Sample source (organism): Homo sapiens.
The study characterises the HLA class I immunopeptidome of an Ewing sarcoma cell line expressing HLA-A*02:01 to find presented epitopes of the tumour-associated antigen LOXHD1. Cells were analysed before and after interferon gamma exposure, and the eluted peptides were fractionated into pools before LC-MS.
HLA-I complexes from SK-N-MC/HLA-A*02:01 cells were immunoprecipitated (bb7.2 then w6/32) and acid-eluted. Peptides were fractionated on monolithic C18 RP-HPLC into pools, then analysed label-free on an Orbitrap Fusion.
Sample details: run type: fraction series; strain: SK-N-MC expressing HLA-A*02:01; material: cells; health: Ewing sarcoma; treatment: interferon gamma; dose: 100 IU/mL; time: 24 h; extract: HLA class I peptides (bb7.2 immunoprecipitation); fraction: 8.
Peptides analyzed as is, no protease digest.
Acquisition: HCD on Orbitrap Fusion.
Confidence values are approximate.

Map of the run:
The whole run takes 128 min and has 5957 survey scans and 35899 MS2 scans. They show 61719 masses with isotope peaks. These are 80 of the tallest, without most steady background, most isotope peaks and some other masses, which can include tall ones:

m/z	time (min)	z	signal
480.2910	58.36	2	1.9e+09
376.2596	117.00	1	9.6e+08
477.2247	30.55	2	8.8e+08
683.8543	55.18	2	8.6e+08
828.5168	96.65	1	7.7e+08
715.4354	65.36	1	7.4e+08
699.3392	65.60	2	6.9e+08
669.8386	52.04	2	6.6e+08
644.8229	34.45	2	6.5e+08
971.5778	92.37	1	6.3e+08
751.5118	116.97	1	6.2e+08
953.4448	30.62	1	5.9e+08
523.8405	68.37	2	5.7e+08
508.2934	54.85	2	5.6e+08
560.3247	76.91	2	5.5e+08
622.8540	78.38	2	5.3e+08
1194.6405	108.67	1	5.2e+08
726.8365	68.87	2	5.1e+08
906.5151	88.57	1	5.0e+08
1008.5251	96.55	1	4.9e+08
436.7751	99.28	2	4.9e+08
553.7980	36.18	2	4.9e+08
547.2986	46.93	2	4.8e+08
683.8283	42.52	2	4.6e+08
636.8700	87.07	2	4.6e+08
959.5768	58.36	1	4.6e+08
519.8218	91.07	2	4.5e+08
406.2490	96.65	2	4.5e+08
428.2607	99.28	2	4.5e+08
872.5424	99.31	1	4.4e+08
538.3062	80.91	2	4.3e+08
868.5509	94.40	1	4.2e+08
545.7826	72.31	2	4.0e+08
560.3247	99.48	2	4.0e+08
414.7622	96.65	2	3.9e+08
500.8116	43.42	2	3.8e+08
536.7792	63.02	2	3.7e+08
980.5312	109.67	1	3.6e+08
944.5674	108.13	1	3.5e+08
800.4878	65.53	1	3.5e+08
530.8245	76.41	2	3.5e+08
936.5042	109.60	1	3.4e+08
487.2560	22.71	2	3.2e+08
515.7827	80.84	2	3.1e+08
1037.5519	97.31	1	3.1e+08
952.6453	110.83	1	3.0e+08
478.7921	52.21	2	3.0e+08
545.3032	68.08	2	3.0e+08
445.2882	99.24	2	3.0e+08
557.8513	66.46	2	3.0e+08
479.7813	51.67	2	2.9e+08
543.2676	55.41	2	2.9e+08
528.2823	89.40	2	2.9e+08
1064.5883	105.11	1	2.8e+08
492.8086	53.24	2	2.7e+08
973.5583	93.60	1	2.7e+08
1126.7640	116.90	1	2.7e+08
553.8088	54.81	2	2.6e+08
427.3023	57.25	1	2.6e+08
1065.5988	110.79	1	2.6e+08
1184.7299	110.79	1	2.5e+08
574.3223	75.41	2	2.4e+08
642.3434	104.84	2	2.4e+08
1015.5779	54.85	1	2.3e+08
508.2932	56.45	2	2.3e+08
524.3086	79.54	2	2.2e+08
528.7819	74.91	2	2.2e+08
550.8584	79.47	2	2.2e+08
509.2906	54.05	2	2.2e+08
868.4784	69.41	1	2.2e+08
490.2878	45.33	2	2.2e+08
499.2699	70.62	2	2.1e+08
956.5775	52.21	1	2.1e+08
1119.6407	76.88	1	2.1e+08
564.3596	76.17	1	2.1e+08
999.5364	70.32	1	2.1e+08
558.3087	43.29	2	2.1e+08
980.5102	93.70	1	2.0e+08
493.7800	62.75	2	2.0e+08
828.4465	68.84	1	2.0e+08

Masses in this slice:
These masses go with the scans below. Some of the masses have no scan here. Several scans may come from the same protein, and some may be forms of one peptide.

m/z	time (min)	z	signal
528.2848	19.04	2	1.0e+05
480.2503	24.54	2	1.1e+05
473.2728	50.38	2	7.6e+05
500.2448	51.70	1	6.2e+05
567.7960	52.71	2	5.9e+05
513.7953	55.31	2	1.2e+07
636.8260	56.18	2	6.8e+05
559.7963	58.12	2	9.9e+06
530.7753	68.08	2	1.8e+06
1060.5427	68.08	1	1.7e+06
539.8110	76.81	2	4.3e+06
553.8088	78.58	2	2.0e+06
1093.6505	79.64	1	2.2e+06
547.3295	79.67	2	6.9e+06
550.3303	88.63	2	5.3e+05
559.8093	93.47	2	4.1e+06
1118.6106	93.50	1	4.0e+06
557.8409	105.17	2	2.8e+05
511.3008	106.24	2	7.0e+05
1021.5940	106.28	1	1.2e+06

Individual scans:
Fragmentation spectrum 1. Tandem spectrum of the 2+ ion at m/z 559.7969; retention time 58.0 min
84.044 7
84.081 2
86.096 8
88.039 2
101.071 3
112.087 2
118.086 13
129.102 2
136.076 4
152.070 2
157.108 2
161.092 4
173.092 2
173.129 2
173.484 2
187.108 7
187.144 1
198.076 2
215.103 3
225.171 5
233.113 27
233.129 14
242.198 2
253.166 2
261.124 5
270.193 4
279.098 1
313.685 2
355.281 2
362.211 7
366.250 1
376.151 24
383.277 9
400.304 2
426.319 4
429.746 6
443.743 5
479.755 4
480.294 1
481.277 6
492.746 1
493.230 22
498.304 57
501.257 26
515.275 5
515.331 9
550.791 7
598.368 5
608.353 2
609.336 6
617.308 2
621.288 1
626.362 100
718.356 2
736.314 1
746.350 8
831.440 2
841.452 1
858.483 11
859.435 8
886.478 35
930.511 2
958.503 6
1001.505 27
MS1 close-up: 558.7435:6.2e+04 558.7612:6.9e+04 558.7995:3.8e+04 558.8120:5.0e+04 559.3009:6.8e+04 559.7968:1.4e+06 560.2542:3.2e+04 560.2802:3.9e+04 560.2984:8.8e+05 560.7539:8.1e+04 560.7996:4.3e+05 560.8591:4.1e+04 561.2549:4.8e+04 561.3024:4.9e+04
Best match: RILDQPYDV - 99%
Peak assignments: Q-NH3 immonium = 84.044; L/I immonium = 86.096; D immonium = 88.039; Q immonium = 101.071; R-NH3 immonium = 112.087; y1 = 118.086; Y immonium = 136.076; y2-H2O = 215.103; y2 = 233.113; internal-PY-CO = 233.129; a2 = 242.198; b2-NH3 = 253.166; internal-PY = 261.124; b2 = 270.193; internal-YD = 279.098; b5²⁺ = 313.685; a3 = 355.281; b6²⁺ = 362.211; b3-NH3 = 366.250; internal-PYD = 376.151; b3 = 383.277; b7²⁺ = 443.743; b4-H2O = 480.294; b4-NH3 = 481.277; b8-NH3²⁺ = 492.746; y4 = 493.230; b4 = 498.304; b8²⁺ = 501.257; precursor-H2O²⁺ = 550.791; a5 = 598.368; b5-H2O = 608.353; b5-NH3 = 609.336; y5 = 621.288; b5 = 626.362; y6 = 736.314; a7 = 858.483; b7 = 886.478; b8 = 1001.505

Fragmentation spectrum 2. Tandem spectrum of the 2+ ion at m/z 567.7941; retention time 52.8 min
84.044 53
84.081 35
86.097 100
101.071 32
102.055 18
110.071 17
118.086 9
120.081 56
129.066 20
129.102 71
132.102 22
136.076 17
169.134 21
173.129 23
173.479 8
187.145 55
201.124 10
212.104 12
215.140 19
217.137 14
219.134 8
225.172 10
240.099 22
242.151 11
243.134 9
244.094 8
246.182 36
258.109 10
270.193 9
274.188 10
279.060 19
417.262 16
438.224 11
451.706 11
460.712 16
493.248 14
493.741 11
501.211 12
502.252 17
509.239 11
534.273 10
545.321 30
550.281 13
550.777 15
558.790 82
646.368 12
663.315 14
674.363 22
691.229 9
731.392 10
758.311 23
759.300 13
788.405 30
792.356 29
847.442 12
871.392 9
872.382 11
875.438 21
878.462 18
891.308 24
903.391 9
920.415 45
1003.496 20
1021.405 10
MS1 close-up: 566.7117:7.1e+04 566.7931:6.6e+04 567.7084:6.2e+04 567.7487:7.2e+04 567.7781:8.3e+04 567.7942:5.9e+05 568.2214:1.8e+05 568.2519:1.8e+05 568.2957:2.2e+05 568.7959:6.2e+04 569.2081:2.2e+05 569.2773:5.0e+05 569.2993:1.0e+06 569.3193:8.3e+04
Best match: QQFDQEIKV - 90%
Peak assignments: E-H2O immonium = 84.044; K-NH3 immonium = 84.081; L/I immonium = 86.097; a1 = 101.071; E immonium = 102.055; y1 = 118.086; F immonium = 120.081; b2-NH3 = 240.099; y2 = 246.182; b4-H2O = 501.211; precursor-H2O²⁺ = 558.790; y6 = 731.392; b6-H2O = 758.311; b6-NH3 = 759.300; b7-H2O = 871.392; b7-NH3 = 872.382; y7 = 878.462
Likely co-fragmented peptide: TLQEEMERV, 2+, precursor 567.78. Ions: b2 = 215.140; y2 = 274.188; y4 = 534.273; y5 = 663.315; y6 = 792.356; y7 = 920.415

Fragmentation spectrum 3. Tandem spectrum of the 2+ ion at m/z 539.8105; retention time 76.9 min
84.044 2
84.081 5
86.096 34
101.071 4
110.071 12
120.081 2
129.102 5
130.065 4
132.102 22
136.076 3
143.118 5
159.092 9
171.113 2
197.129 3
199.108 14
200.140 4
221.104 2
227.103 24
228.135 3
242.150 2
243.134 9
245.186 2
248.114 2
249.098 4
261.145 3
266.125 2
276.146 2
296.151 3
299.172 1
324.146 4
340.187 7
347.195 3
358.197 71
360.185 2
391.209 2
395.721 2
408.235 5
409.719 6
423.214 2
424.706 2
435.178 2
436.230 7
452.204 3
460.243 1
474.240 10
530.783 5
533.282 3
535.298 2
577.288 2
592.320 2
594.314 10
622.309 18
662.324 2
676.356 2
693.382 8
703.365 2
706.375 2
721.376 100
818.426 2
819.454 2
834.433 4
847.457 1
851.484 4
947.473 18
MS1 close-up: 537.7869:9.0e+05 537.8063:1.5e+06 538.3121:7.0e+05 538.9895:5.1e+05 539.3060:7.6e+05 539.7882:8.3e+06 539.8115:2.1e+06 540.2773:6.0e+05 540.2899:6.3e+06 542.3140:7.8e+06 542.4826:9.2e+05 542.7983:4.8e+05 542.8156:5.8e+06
Best match: no reliable match
Seems to contain ions of: GLQHWVPEL, 2+, precursor 539.79. Ions: y1 = 132.102; b2 = 171.113; y2 = 261.145; b3 = 299.172; y3 = 358.197; b4 = 436.230; b5 = 622.309; b6 = 721.376; b7 = 818.426; b8 = 947.473

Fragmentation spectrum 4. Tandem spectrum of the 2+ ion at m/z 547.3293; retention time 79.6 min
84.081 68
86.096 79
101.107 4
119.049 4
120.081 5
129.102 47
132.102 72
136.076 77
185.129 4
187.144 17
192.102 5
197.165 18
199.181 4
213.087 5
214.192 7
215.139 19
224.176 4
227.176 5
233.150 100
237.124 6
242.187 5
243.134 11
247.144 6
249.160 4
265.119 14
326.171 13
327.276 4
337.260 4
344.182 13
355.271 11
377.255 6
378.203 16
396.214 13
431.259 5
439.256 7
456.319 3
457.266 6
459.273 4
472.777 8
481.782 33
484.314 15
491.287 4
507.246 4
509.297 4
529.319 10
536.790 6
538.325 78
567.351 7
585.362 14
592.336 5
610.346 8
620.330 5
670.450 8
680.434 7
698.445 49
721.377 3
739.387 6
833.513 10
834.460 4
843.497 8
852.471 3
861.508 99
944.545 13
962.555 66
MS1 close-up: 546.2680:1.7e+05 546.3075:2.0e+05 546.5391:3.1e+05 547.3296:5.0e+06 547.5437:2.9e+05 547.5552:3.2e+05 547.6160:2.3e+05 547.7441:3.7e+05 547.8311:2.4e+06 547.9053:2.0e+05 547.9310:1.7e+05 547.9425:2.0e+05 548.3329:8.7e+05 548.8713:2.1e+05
Best match: KILETLYTL - 99%
Peak assignments: K-NH3 immonium = 84.081; L/I immonium = 86.096; a1 = 101.107; y1 = 132.102; Y immonium = 136.076; internal-IL-CO = 199.181; a2 = 214.192; y2-H2O = 215.139; b2-H2O = 224.176; internal-IL = 227.176; y2 = 233.150; internal-YT-CO = 237.124; b2 = 242.187; internal-LE = 243.134; internal-YT = 265.119; internal-LET-H2O = 326.171; a3 = 327.276; b3-H2O = 337.260; internal-LET = 344.182; b3 = 355.271; y3-H2O = 378.203; y3 = 396.214; b7²⁺ = 431.259; a4 = 456.319; internal-ILET = 457.266; b8-H2O²⁺ = 472.777; b8²⁺ = 481.782; b4 = 484.314; y4-H2O = 491.287; internal-ETLY = 507.246; y4 = 509.297; precursor-H2O²⁺ = 538.325; b5-H2O = 567.351; b5 = 585.362; y5-H2O = 592.336; y5 = 610.346; a6 = 670.450; b6-H2O = 680.434; b6 = 698.445; y6-H2O = 721.377; y6 = 739.387; a7 = 833.513; y7-H2O = 834.460; b7-H2O = 843.497; y7 = 852.471; b7 = 861.508; b8-H2O = 944.545; b8 = 962.555

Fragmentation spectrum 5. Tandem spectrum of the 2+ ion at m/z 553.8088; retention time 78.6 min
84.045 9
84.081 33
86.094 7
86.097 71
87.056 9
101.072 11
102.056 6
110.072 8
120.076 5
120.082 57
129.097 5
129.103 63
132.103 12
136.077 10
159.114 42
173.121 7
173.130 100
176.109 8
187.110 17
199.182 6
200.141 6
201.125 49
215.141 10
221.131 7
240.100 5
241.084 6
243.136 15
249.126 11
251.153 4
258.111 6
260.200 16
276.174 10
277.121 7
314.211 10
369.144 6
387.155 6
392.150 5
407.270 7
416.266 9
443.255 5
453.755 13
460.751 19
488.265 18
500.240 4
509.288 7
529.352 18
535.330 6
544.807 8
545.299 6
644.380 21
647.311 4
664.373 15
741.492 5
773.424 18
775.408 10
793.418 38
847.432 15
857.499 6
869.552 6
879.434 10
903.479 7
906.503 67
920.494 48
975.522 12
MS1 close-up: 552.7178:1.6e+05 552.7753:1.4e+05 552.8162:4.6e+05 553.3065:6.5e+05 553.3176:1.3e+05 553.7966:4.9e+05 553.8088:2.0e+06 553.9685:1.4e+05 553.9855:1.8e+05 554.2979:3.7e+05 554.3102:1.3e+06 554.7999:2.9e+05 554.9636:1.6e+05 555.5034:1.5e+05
Best match: SLIEEFQKL - 99%
Peak assignments: E-H2O immonium = 84.045; K-NH3 immonium = 84.081; L/I immonium = 86.097; Q immonium = 101.072; E immonium = 102.056; F immonium = 120.082; y1 = 132.103; a2 = 173.130; b2 = 201.125; internal-IE-CO = 215.141; internal-IE = 243.136; internal-EF-CO = 249.126; y2 = 260.200; internal-EF = 277.121; b3 = 314.211; b4 = 443.255; y7²⁺ = 453.755; b8²⁺ = 488.265; y4 = 535.330; precursor-H2O²⁺ = 544.807; precursor-NH3²⁺ = 545.299; y5 = 664.373; y6-H2O = 775.408; y6 = 793.418; b7 = 847.432; y7 = 906.503; b8 = 975.522

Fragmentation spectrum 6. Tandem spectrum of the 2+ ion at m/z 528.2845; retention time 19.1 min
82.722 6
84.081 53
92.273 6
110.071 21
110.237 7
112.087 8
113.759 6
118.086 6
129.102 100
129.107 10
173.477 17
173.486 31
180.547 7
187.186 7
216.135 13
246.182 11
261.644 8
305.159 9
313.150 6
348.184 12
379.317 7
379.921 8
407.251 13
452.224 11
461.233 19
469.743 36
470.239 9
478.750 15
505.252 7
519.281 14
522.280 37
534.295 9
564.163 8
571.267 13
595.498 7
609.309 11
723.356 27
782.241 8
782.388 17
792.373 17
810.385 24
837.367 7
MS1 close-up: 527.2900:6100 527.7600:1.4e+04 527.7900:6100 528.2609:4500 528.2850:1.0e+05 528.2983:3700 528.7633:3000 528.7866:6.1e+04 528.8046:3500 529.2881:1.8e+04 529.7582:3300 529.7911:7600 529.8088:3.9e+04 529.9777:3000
Best match: RLHDSNSKV - 99%
Peak assignments: K-NH3 immonium = 84.081; H immonium = 110.071; R-NH3 immonium = 112.087; y1 = 118.086; internal-SK = 216.135; y2 = 246.182; b4²⁺ = 261.644; b5²⁺ = 305.159; b3 = 407.251; b8-NH3²⁺ = 461.233; b8²⁺ = 469.743; b4-NH3 = 505.252; precursor-H2O²⁺ = 519.281; b4 = 522.280; y5 = 534.295; b5 = 609.309; b6 = 723.356; a7 = 782.388; b7-H2O = 792.373; b7 = 810.385

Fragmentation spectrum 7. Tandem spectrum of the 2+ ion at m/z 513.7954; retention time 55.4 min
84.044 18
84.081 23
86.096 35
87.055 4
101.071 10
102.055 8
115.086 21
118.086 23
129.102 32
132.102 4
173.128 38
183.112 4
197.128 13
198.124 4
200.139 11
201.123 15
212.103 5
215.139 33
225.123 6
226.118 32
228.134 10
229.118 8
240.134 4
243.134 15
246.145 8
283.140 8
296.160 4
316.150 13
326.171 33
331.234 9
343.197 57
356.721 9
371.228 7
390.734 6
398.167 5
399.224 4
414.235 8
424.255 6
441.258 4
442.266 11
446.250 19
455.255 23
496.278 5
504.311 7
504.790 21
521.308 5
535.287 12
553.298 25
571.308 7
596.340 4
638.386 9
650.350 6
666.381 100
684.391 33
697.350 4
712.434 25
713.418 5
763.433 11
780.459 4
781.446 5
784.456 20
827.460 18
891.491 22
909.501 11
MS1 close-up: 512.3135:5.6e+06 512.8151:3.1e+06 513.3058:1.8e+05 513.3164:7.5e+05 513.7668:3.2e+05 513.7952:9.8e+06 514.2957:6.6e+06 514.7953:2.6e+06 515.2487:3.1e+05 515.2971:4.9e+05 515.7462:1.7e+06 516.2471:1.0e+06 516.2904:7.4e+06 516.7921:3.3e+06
Best match: ELAKELPQV - 99%
Peak assignments: E-H2O immonium = 84.044; K-NH3 immonium = 84.081; L/I immonium = 86.096; Q immonium = 101.071; a1 = 102.055; y1 = 118.086; internal-PQ-CO = 198.124; internal-AK = 200.139; a2 = 215.139; b2-H2O = 225.123; internal-PQ = 226.118; y2-H2O = 228.134; y2-NH3 = 229.118; b2 = 243.134; y2 = 246.145; b3-H2O = 296.160; y3-NH3 = 326.171; y3 = 343.197; internal-KEL = 371.228; b4-H2O = 424.255; b4 = 442.266; b8-H2O²⁺ = 446.250; b8²⁺ = 455.255; precursor-H2O²⁺ = 504.790; b5-H2O = 553.298; b5 = 571.308; b6-H2O = 666.381; b6 = 684.391; y6 = 713.418; b7-H2O = 763.433; b7 = 781.446; y7 = 784.456; b8-H2O = 891.491; b8 = 909.501
Likely co-fragmented peptide: SLDPNAVKAL, 2+, precursor 514.29. Ions: y1 = 132.102; b2 = 201.123; b3 = 316.150; y3 = 331.234; b7 = 697.350; y7 = 712.434; y8 = 827.460

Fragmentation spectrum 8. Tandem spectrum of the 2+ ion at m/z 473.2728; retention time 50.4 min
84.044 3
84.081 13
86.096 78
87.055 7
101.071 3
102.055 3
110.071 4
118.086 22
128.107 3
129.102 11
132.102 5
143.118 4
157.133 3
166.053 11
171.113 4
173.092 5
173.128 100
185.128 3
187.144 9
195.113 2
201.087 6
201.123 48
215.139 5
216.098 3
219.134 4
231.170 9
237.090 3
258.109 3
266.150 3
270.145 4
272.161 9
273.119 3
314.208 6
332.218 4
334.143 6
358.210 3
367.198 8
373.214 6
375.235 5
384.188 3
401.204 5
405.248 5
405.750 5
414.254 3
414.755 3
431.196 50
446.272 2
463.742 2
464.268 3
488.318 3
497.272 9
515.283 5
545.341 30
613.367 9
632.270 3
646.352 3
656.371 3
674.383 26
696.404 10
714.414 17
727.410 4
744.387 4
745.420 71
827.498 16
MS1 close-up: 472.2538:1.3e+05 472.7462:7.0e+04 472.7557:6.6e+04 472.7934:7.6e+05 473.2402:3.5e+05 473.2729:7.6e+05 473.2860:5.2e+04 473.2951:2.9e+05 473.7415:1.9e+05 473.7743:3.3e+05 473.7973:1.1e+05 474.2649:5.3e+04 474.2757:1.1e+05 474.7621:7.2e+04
Best match: SLAEGLRTV - 90%
Peak assignments: E-H2O immonium = 84.044; L/I immonium = 86.096; E immonium = 102.055; y1 = 118.086; internal-GL-CO = 143.118; internal-LA-CO = 157.133; internal-GL = 171.113; internal-AE-CO = 173.092; a2 = 173.128; internal-LA = 185.128; internal-AE = 201.087; b2 = 201.123; y2 = 219.134; internal-AEG = 258.109; b3 = 272.161; y3-NH3 = 358.210; y7²⁺ = 373.214; y3 = 375.235; b4 = 401.204; precursor-H2O²⁺ = 464.268; y4 = 488.318; y5 = 545.341; y6-H2O = 656.371; y6 = 674.383; b7 = 727.410; y7 = 745.420
Likely co-fragmented peptide: SLISNPPAM[Oxidation], 2+, precursor 473.24. Ions: y1 = 166.053; y2 = 237.090; b3 = 314.208; y3 = 334.143; y4 = 431.196; b5 = 515.283; y6 = 632.270

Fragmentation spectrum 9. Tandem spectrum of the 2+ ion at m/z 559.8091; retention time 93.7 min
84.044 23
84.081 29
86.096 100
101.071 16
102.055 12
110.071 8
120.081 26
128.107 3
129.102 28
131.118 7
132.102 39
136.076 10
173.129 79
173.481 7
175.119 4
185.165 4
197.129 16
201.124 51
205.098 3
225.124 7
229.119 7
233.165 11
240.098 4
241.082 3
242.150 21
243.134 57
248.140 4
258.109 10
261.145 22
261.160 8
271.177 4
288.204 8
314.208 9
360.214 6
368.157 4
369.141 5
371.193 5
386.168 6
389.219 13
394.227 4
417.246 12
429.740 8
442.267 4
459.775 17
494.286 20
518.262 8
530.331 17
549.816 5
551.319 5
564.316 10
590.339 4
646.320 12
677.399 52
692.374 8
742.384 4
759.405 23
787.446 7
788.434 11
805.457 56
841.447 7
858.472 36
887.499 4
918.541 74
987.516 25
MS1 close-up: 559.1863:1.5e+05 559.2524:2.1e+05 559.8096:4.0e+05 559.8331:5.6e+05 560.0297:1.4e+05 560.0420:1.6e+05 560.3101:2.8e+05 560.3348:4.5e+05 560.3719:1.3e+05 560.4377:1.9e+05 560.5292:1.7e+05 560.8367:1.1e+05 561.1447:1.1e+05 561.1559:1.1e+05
Best match: FLQEQLVEL - 99%
Peak assignments: E-H2O immonium = 84.044; L/I immonium = 86.096; Q immonium = 101.071; E immonium = 102.055; F immonium = 120.081; y1 = 132.102; a2 = 233.165; y2-H2O = 243.134; y2 = 261.145; b2 = 261.160; y3 = 360.214; internal-QEQ-H2O = 368.157; internal-LQE = 371.193; internal-QEQ = 386.168; b3 = 389.219; b4 = 518.262; b5 = 646.320; b6-NH3 = 742.384; b6 = 759.405; b7-NH3 = 841.447; b7 = 858.472; b8 = 987.516
Likely co-fragmented peptide: TVIQFLERI, 2+, precursor 559.83. Ions: b2 = 201.124; y2 = 288.204; b3 = 314.208; y3 = 417.246; b4 = 442.267; y4 = 530.331; y5 = 677.399; y6 = 805.457; y7 = 918.541

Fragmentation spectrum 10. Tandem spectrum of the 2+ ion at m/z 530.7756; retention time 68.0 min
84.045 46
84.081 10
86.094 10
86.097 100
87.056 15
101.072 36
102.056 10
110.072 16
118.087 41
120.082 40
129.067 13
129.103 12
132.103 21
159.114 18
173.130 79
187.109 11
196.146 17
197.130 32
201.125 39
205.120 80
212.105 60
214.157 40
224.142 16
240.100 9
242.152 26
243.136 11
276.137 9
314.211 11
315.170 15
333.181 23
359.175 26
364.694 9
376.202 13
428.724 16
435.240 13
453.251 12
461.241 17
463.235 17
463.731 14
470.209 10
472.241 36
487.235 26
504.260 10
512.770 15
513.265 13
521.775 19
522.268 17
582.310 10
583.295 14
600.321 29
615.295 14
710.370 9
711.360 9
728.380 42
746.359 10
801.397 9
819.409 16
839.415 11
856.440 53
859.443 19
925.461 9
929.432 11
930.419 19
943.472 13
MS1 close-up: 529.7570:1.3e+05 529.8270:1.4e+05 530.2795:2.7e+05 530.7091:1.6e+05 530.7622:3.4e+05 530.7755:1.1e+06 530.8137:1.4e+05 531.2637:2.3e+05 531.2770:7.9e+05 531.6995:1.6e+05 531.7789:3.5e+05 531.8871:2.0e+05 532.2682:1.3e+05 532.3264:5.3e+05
Best match: QLPNFQQSV - 99%
Peak assignments: Q-NH3 immonium = 84.045; L/I immonium = 86.097; N immonium = 87.056; a1 = 101.072; y1 = 118.087; F immonium = 120.082; y2-H2O = 187.109; y2 = 205.120; internal-PN = 212.105; a2 = 214.157; b2-H2O = 224.142; b2 = 242.152; internal-FQ = 276.137; y3-H2O = 315.170; y3 = 333.181; internal-PNF = 359.175; b4-H2O = 435.240; b4 = 453.251; y4 = 461.241; internal-PNFQ = 487.235; precursor-H2O²⁺ = 521.775; precursor-NH3²⁺ = 522.268; b5-H2O = 582.310; b5-NH3 = 583.295; b5 = 600.321; internal-PNFQQ = 615.295; b6-H2O = 710.370; b6-NH3 = 711.360; b6 = 728.380; y7-H2O = 801.397; y7 = 819.409; b7-NH3 = 839.415; b7 = 856.440; b8-H2O = 925.461; b8 = 943.472

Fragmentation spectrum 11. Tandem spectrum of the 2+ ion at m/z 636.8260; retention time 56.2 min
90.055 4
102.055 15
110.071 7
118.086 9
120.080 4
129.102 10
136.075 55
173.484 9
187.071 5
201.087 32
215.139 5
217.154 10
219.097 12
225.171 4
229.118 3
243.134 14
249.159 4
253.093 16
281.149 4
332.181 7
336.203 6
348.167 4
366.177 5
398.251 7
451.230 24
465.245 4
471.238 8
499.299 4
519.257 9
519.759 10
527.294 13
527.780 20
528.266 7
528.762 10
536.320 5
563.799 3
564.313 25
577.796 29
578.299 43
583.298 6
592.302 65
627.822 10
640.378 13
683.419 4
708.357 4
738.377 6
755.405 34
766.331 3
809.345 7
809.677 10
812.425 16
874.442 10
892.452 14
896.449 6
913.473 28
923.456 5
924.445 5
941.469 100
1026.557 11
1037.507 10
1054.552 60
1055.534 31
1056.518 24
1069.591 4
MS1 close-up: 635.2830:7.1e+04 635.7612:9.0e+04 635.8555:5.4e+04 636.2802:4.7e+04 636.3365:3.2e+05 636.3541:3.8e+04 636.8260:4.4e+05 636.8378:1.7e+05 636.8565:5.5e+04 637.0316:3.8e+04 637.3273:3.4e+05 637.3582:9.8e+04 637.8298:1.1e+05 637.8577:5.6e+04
Best match: RLQELDGELEA - 99%
Peak assignments: y1 = 90.055; E immonium = 102.055; internal-GE = 187.071; y2-H2O = 201.087; internal-EL-CO = 215.139; y2 = 219.097; internal-LD = 229.118; internal-EL = 243.134; y3 = 332.181; b3 = 398.251; b8²⁺ = 471.238; a4 = 499.299; b4 = 527.294; b9²⁺ = 527.780; b10-H2O²⁺ = 583.298; b10²⁺ = 592.302; precursor-H2O²⁺ = 627.822; b5 = 640.378; b6-NH3 = 738.377; b6 = 755.405; b7 = 812.425; a8 = 913.473; b8-H2O = 923.456; b8-NH3 = 924.445; b8 = 941.469; a9 = 1026.557; b9 = 1054.552

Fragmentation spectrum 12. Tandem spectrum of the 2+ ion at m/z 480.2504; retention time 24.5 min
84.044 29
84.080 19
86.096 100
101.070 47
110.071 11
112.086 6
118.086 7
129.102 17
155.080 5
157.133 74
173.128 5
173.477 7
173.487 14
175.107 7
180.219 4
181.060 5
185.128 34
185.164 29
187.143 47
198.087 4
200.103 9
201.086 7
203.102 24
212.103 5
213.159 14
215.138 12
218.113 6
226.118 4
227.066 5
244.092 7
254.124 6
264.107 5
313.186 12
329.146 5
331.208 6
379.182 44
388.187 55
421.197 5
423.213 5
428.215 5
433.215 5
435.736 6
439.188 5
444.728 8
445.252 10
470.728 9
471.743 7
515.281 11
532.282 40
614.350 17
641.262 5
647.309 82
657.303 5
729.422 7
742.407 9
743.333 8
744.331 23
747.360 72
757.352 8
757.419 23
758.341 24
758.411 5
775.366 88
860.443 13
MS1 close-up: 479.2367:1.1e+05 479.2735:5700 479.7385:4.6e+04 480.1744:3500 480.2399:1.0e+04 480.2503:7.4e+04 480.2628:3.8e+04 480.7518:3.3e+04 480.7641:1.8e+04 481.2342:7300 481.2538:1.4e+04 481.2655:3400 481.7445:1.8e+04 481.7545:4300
Best match: ALQDSNRGV - 99%
Peak assignments: Q-NH3 immonium = 84.044; L/I immonium = 86.096; Q immonium = 101.070; R-NH3 immonium = 112.086; y1 = 118.086; a2 = 157.133; y2 = 175.107; b2 = 185.128; internal-QD = 244.092; b3 = 313.186; y3 = 331.208; y7-H2O²⁺ = 379.182; y7²⁺ = 388.187; b4 = 428.215; y8²⁺ = 444.728; y4 = 445.252; y5 = 532.282; y6 = 647.309; y7-H2O = 757.352; y7-NH3 = 758.341; y7 = 775.366

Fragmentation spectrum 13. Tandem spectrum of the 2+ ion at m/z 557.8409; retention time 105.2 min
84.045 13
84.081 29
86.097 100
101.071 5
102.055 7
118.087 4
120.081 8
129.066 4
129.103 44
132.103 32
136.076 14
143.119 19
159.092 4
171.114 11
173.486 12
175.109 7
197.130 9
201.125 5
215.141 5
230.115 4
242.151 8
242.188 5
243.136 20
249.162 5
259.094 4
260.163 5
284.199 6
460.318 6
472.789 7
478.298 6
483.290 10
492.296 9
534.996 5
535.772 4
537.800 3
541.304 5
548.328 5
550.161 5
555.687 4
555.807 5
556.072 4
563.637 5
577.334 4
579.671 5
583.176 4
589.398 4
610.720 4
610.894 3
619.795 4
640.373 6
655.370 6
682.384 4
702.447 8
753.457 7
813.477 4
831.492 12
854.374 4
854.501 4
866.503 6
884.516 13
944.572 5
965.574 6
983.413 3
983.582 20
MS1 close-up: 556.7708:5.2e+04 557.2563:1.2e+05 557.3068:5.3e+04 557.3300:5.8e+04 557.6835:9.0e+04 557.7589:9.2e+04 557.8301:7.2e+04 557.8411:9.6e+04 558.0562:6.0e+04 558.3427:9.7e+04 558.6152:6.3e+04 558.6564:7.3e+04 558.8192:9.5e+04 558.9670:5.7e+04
Best match: GLLEELKTVL - 99%
Peak assignments: E-H2O immonium = 84.045; K-NH3 immonium = 84.081; L/I immonium = 86.097; E immonium = 102.055; y1 = 132.103; a2 = 143.119; b2 = 171.114; internal-TV = 201.125; internal-LE-CO = 215.141; internal-LK = 242.188; internal-LE = 243.136; internal-EE = 259.094; b3 = 284.199; y4 = 460.318; y8²⁺ = 472.789; b9-H2O²⁺ = 483.290; b9²⁺ = 492.296; b6 = 655.370; y6 = 702.447; y7-H2O = 813.477; y7 = 831.492; b8-H2O = 866.503; b8 = 884.516; y8 = 944.572; b9-H2O = 965.574; b9 = 983.582
Likely co-fragmented peptide: QLLGEVLTQL, 2+, precursor 557.33. Ions: b2 = 242.151; y2 = 260.163; b5 = 541.304; b6 = 640.373; b7 = 753.457; b8 = 854.501

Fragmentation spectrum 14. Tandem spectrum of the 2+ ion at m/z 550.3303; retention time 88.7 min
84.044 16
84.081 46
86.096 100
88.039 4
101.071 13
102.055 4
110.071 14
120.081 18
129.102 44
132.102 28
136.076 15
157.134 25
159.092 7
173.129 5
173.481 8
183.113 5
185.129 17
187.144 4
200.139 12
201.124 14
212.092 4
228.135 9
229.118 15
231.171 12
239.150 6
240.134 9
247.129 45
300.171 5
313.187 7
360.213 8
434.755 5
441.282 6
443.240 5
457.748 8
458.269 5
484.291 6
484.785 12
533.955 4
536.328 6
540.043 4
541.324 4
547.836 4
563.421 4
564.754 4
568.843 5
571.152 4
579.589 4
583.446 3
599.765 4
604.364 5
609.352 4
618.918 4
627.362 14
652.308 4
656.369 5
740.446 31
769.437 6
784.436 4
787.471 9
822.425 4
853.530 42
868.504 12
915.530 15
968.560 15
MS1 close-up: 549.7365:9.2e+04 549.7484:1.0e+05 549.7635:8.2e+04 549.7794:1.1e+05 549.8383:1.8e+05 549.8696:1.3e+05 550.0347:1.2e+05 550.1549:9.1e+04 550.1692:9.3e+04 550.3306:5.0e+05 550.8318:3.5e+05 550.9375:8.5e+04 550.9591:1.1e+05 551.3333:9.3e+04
Best match: ALQKWIIDL - 95%
Peak assignments: Q-NH3 immonium = 84.044; K-NH3 immonium = 84.081; L/I immonium = 86.096; D immonium = 88.039; Q immonium = 101.071; y1 = 132.102; a2 = 157.134; W immonium = 159.092; b2 = 185.129; y2-H2O = 229.118; y2 = 247.129; internal-WI = 300.171; b3 = 313.187; y3 = 360.213; b4 = 441.282; internal-QKW = 443.240; y7²⁺ = 458.269; b8²⁺ = 484.785; precursor-H2O²⁺ = 541.324; b5-H2O = 609.352; b5 = 627.362; b6 = 740.446; y6 = 787.471; b7 = 853.530; y7 = 915.530; b8 = 968.560

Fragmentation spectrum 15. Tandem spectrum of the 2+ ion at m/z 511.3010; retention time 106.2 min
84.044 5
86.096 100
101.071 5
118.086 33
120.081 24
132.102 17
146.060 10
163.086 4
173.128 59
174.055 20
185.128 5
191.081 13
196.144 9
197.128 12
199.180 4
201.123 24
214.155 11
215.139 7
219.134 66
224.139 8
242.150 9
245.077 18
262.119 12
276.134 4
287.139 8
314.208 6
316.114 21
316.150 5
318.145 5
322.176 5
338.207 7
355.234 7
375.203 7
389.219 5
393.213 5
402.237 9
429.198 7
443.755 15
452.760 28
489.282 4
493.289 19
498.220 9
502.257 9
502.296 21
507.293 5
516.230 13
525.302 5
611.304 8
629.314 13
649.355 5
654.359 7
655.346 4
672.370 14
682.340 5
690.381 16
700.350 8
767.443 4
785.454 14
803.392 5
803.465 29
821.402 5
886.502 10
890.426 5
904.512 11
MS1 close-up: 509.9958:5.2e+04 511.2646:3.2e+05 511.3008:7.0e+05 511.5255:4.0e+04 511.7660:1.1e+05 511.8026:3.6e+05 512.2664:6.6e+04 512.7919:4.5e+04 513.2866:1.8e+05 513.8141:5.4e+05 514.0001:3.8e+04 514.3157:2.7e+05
Best match: QLLSTFLTV - 99%
Peak assignments: Q-NH3 immonium = 84.044; L/I immonium = 86.096; a1 = 101.071; y1 = 118.086; F immonium = 120.081; internal-LT-H2O = 197.128; y2-H2O = 201.123; a2 = 214.155; internal-LT = 215.139; y2 = 219.134; b2-H2O = 224.139; b2 = 242.150; y3-H2O = 314.208; b3-NH3 = 338.207; b3 = 355.234; precursor-H2O²⁺ = 502.296; b5-H2O = 525.302; y6-H2O = 649.355; b6-H2O = 672.370; b6 = 690.381; b7-H2O = 785.454; b7 = 803.465; b8-H2O = 886.502; b8 = 904.512

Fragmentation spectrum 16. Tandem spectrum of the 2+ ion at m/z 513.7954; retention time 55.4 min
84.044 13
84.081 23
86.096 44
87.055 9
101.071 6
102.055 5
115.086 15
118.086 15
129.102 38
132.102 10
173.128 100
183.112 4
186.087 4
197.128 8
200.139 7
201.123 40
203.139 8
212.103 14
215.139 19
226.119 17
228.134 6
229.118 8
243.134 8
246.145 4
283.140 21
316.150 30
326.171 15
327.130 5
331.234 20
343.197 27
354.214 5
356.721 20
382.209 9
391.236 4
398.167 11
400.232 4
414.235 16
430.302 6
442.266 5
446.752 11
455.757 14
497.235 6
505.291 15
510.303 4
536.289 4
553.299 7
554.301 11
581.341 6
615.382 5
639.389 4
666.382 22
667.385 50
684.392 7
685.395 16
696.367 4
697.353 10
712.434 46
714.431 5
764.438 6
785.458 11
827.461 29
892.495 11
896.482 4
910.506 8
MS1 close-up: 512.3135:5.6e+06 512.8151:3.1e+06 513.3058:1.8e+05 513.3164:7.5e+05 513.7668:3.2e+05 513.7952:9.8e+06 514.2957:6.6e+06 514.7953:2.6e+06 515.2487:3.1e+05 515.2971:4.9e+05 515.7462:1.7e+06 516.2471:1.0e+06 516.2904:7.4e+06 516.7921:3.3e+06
The same precursor as scan 7 and at about the same time. Shared peaks include scan 7's b2, b4, b6, y1, y2 and y3.
Best match: ELAKELPQV - 99%
Peak assignments: E-H2O immonium = 84.044; K-NH3 immonium = 84.081; L/I immonium = 86.096; Q immonium = 101.071; a1 = 102.055; y1 = 118.086; a2 = 215.139; y2-H2O = 228.134; y2-NH3 = 229.118; b2 = 243.134; y2 = 246.145; y3-NH3 = 326.171; y3 = 343.197; b4 = 442.266; b5-H2O = 553.299; b6-H2O = 666.382; b6 = 684.392
Likely co-fragmented peptide: SLDPNAVKAL, 2+, precursor 514.29. Ions: y1 = 132.102; b2 = 201.123; y2 = 203.139; b3 = 316.150; y3 = 331.234; y4 = 430.302; y6 = 615.382; b7 = 697.353; y7 = 712.434; y8 = 827.461; b9 = 896.482

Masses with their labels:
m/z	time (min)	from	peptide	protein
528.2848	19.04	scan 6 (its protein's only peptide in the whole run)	RLHDSNSKV	TOGARAM1 (rests on one peptide)
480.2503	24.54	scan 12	ALQDSNRGV	GCN1
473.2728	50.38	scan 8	SLAEGLRTV	OAS3
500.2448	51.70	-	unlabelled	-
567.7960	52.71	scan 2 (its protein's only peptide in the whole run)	QQFDQEIKV	IRAK4 (rests on one peptide)
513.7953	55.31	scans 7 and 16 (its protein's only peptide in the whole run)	ELAKELPQV	GLRX3 (rests on one peptide)
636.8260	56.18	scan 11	RLQELDGELEA	GCN1
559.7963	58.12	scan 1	RILDQPYDV	FHIP2A
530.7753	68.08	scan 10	QLPNFQQSV	ELAC2
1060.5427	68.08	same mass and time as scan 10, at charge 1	QLPNFQQSV	ELAC2
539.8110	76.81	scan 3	unlabelled	-
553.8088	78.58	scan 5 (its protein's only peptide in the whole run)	SLIEEFQKL	ATP13A5 (rests on one peptide)
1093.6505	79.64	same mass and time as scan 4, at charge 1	KILETLYTL	FHIP2A
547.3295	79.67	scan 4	KILETLYTL	FHIP2A
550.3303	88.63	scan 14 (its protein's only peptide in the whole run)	ALQKWIIDL	SLC66A3 (rests on one peptide)
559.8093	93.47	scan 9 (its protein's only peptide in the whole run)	FLQEQLVEL	GOLGA4 (rests on one peptide)
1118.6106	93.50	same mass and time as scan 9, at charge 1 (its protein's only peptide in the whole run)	FLQEQLVEL	GOLGA4 (rests on one peptide)
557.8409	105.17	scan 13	GLLEELKTVL	GCN1
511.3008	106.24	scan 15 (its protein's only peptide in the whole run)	QLLSTFLTV	FAM20B (rests on one peptide)
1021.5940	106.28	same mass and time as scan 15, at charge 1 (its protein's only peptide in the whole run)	QLLSTFLTV	FAM20B (rests on one peptide)

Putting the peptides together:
- Scans 1 and 4: 2 peptides of FHF complex subunit HOOK interacting protein 2A (FHIP2A, Q5W0V3). These scans cover residues 86-94 and 645-653 of its 765 residues.
- Scans 11, 12 and 13: 3 peptides of Stalled ribosome sensor GCN1 (GCN1, Q92616). These scans cover residues 603-612, 847-857 and 2355-2363 of its 2671 residues.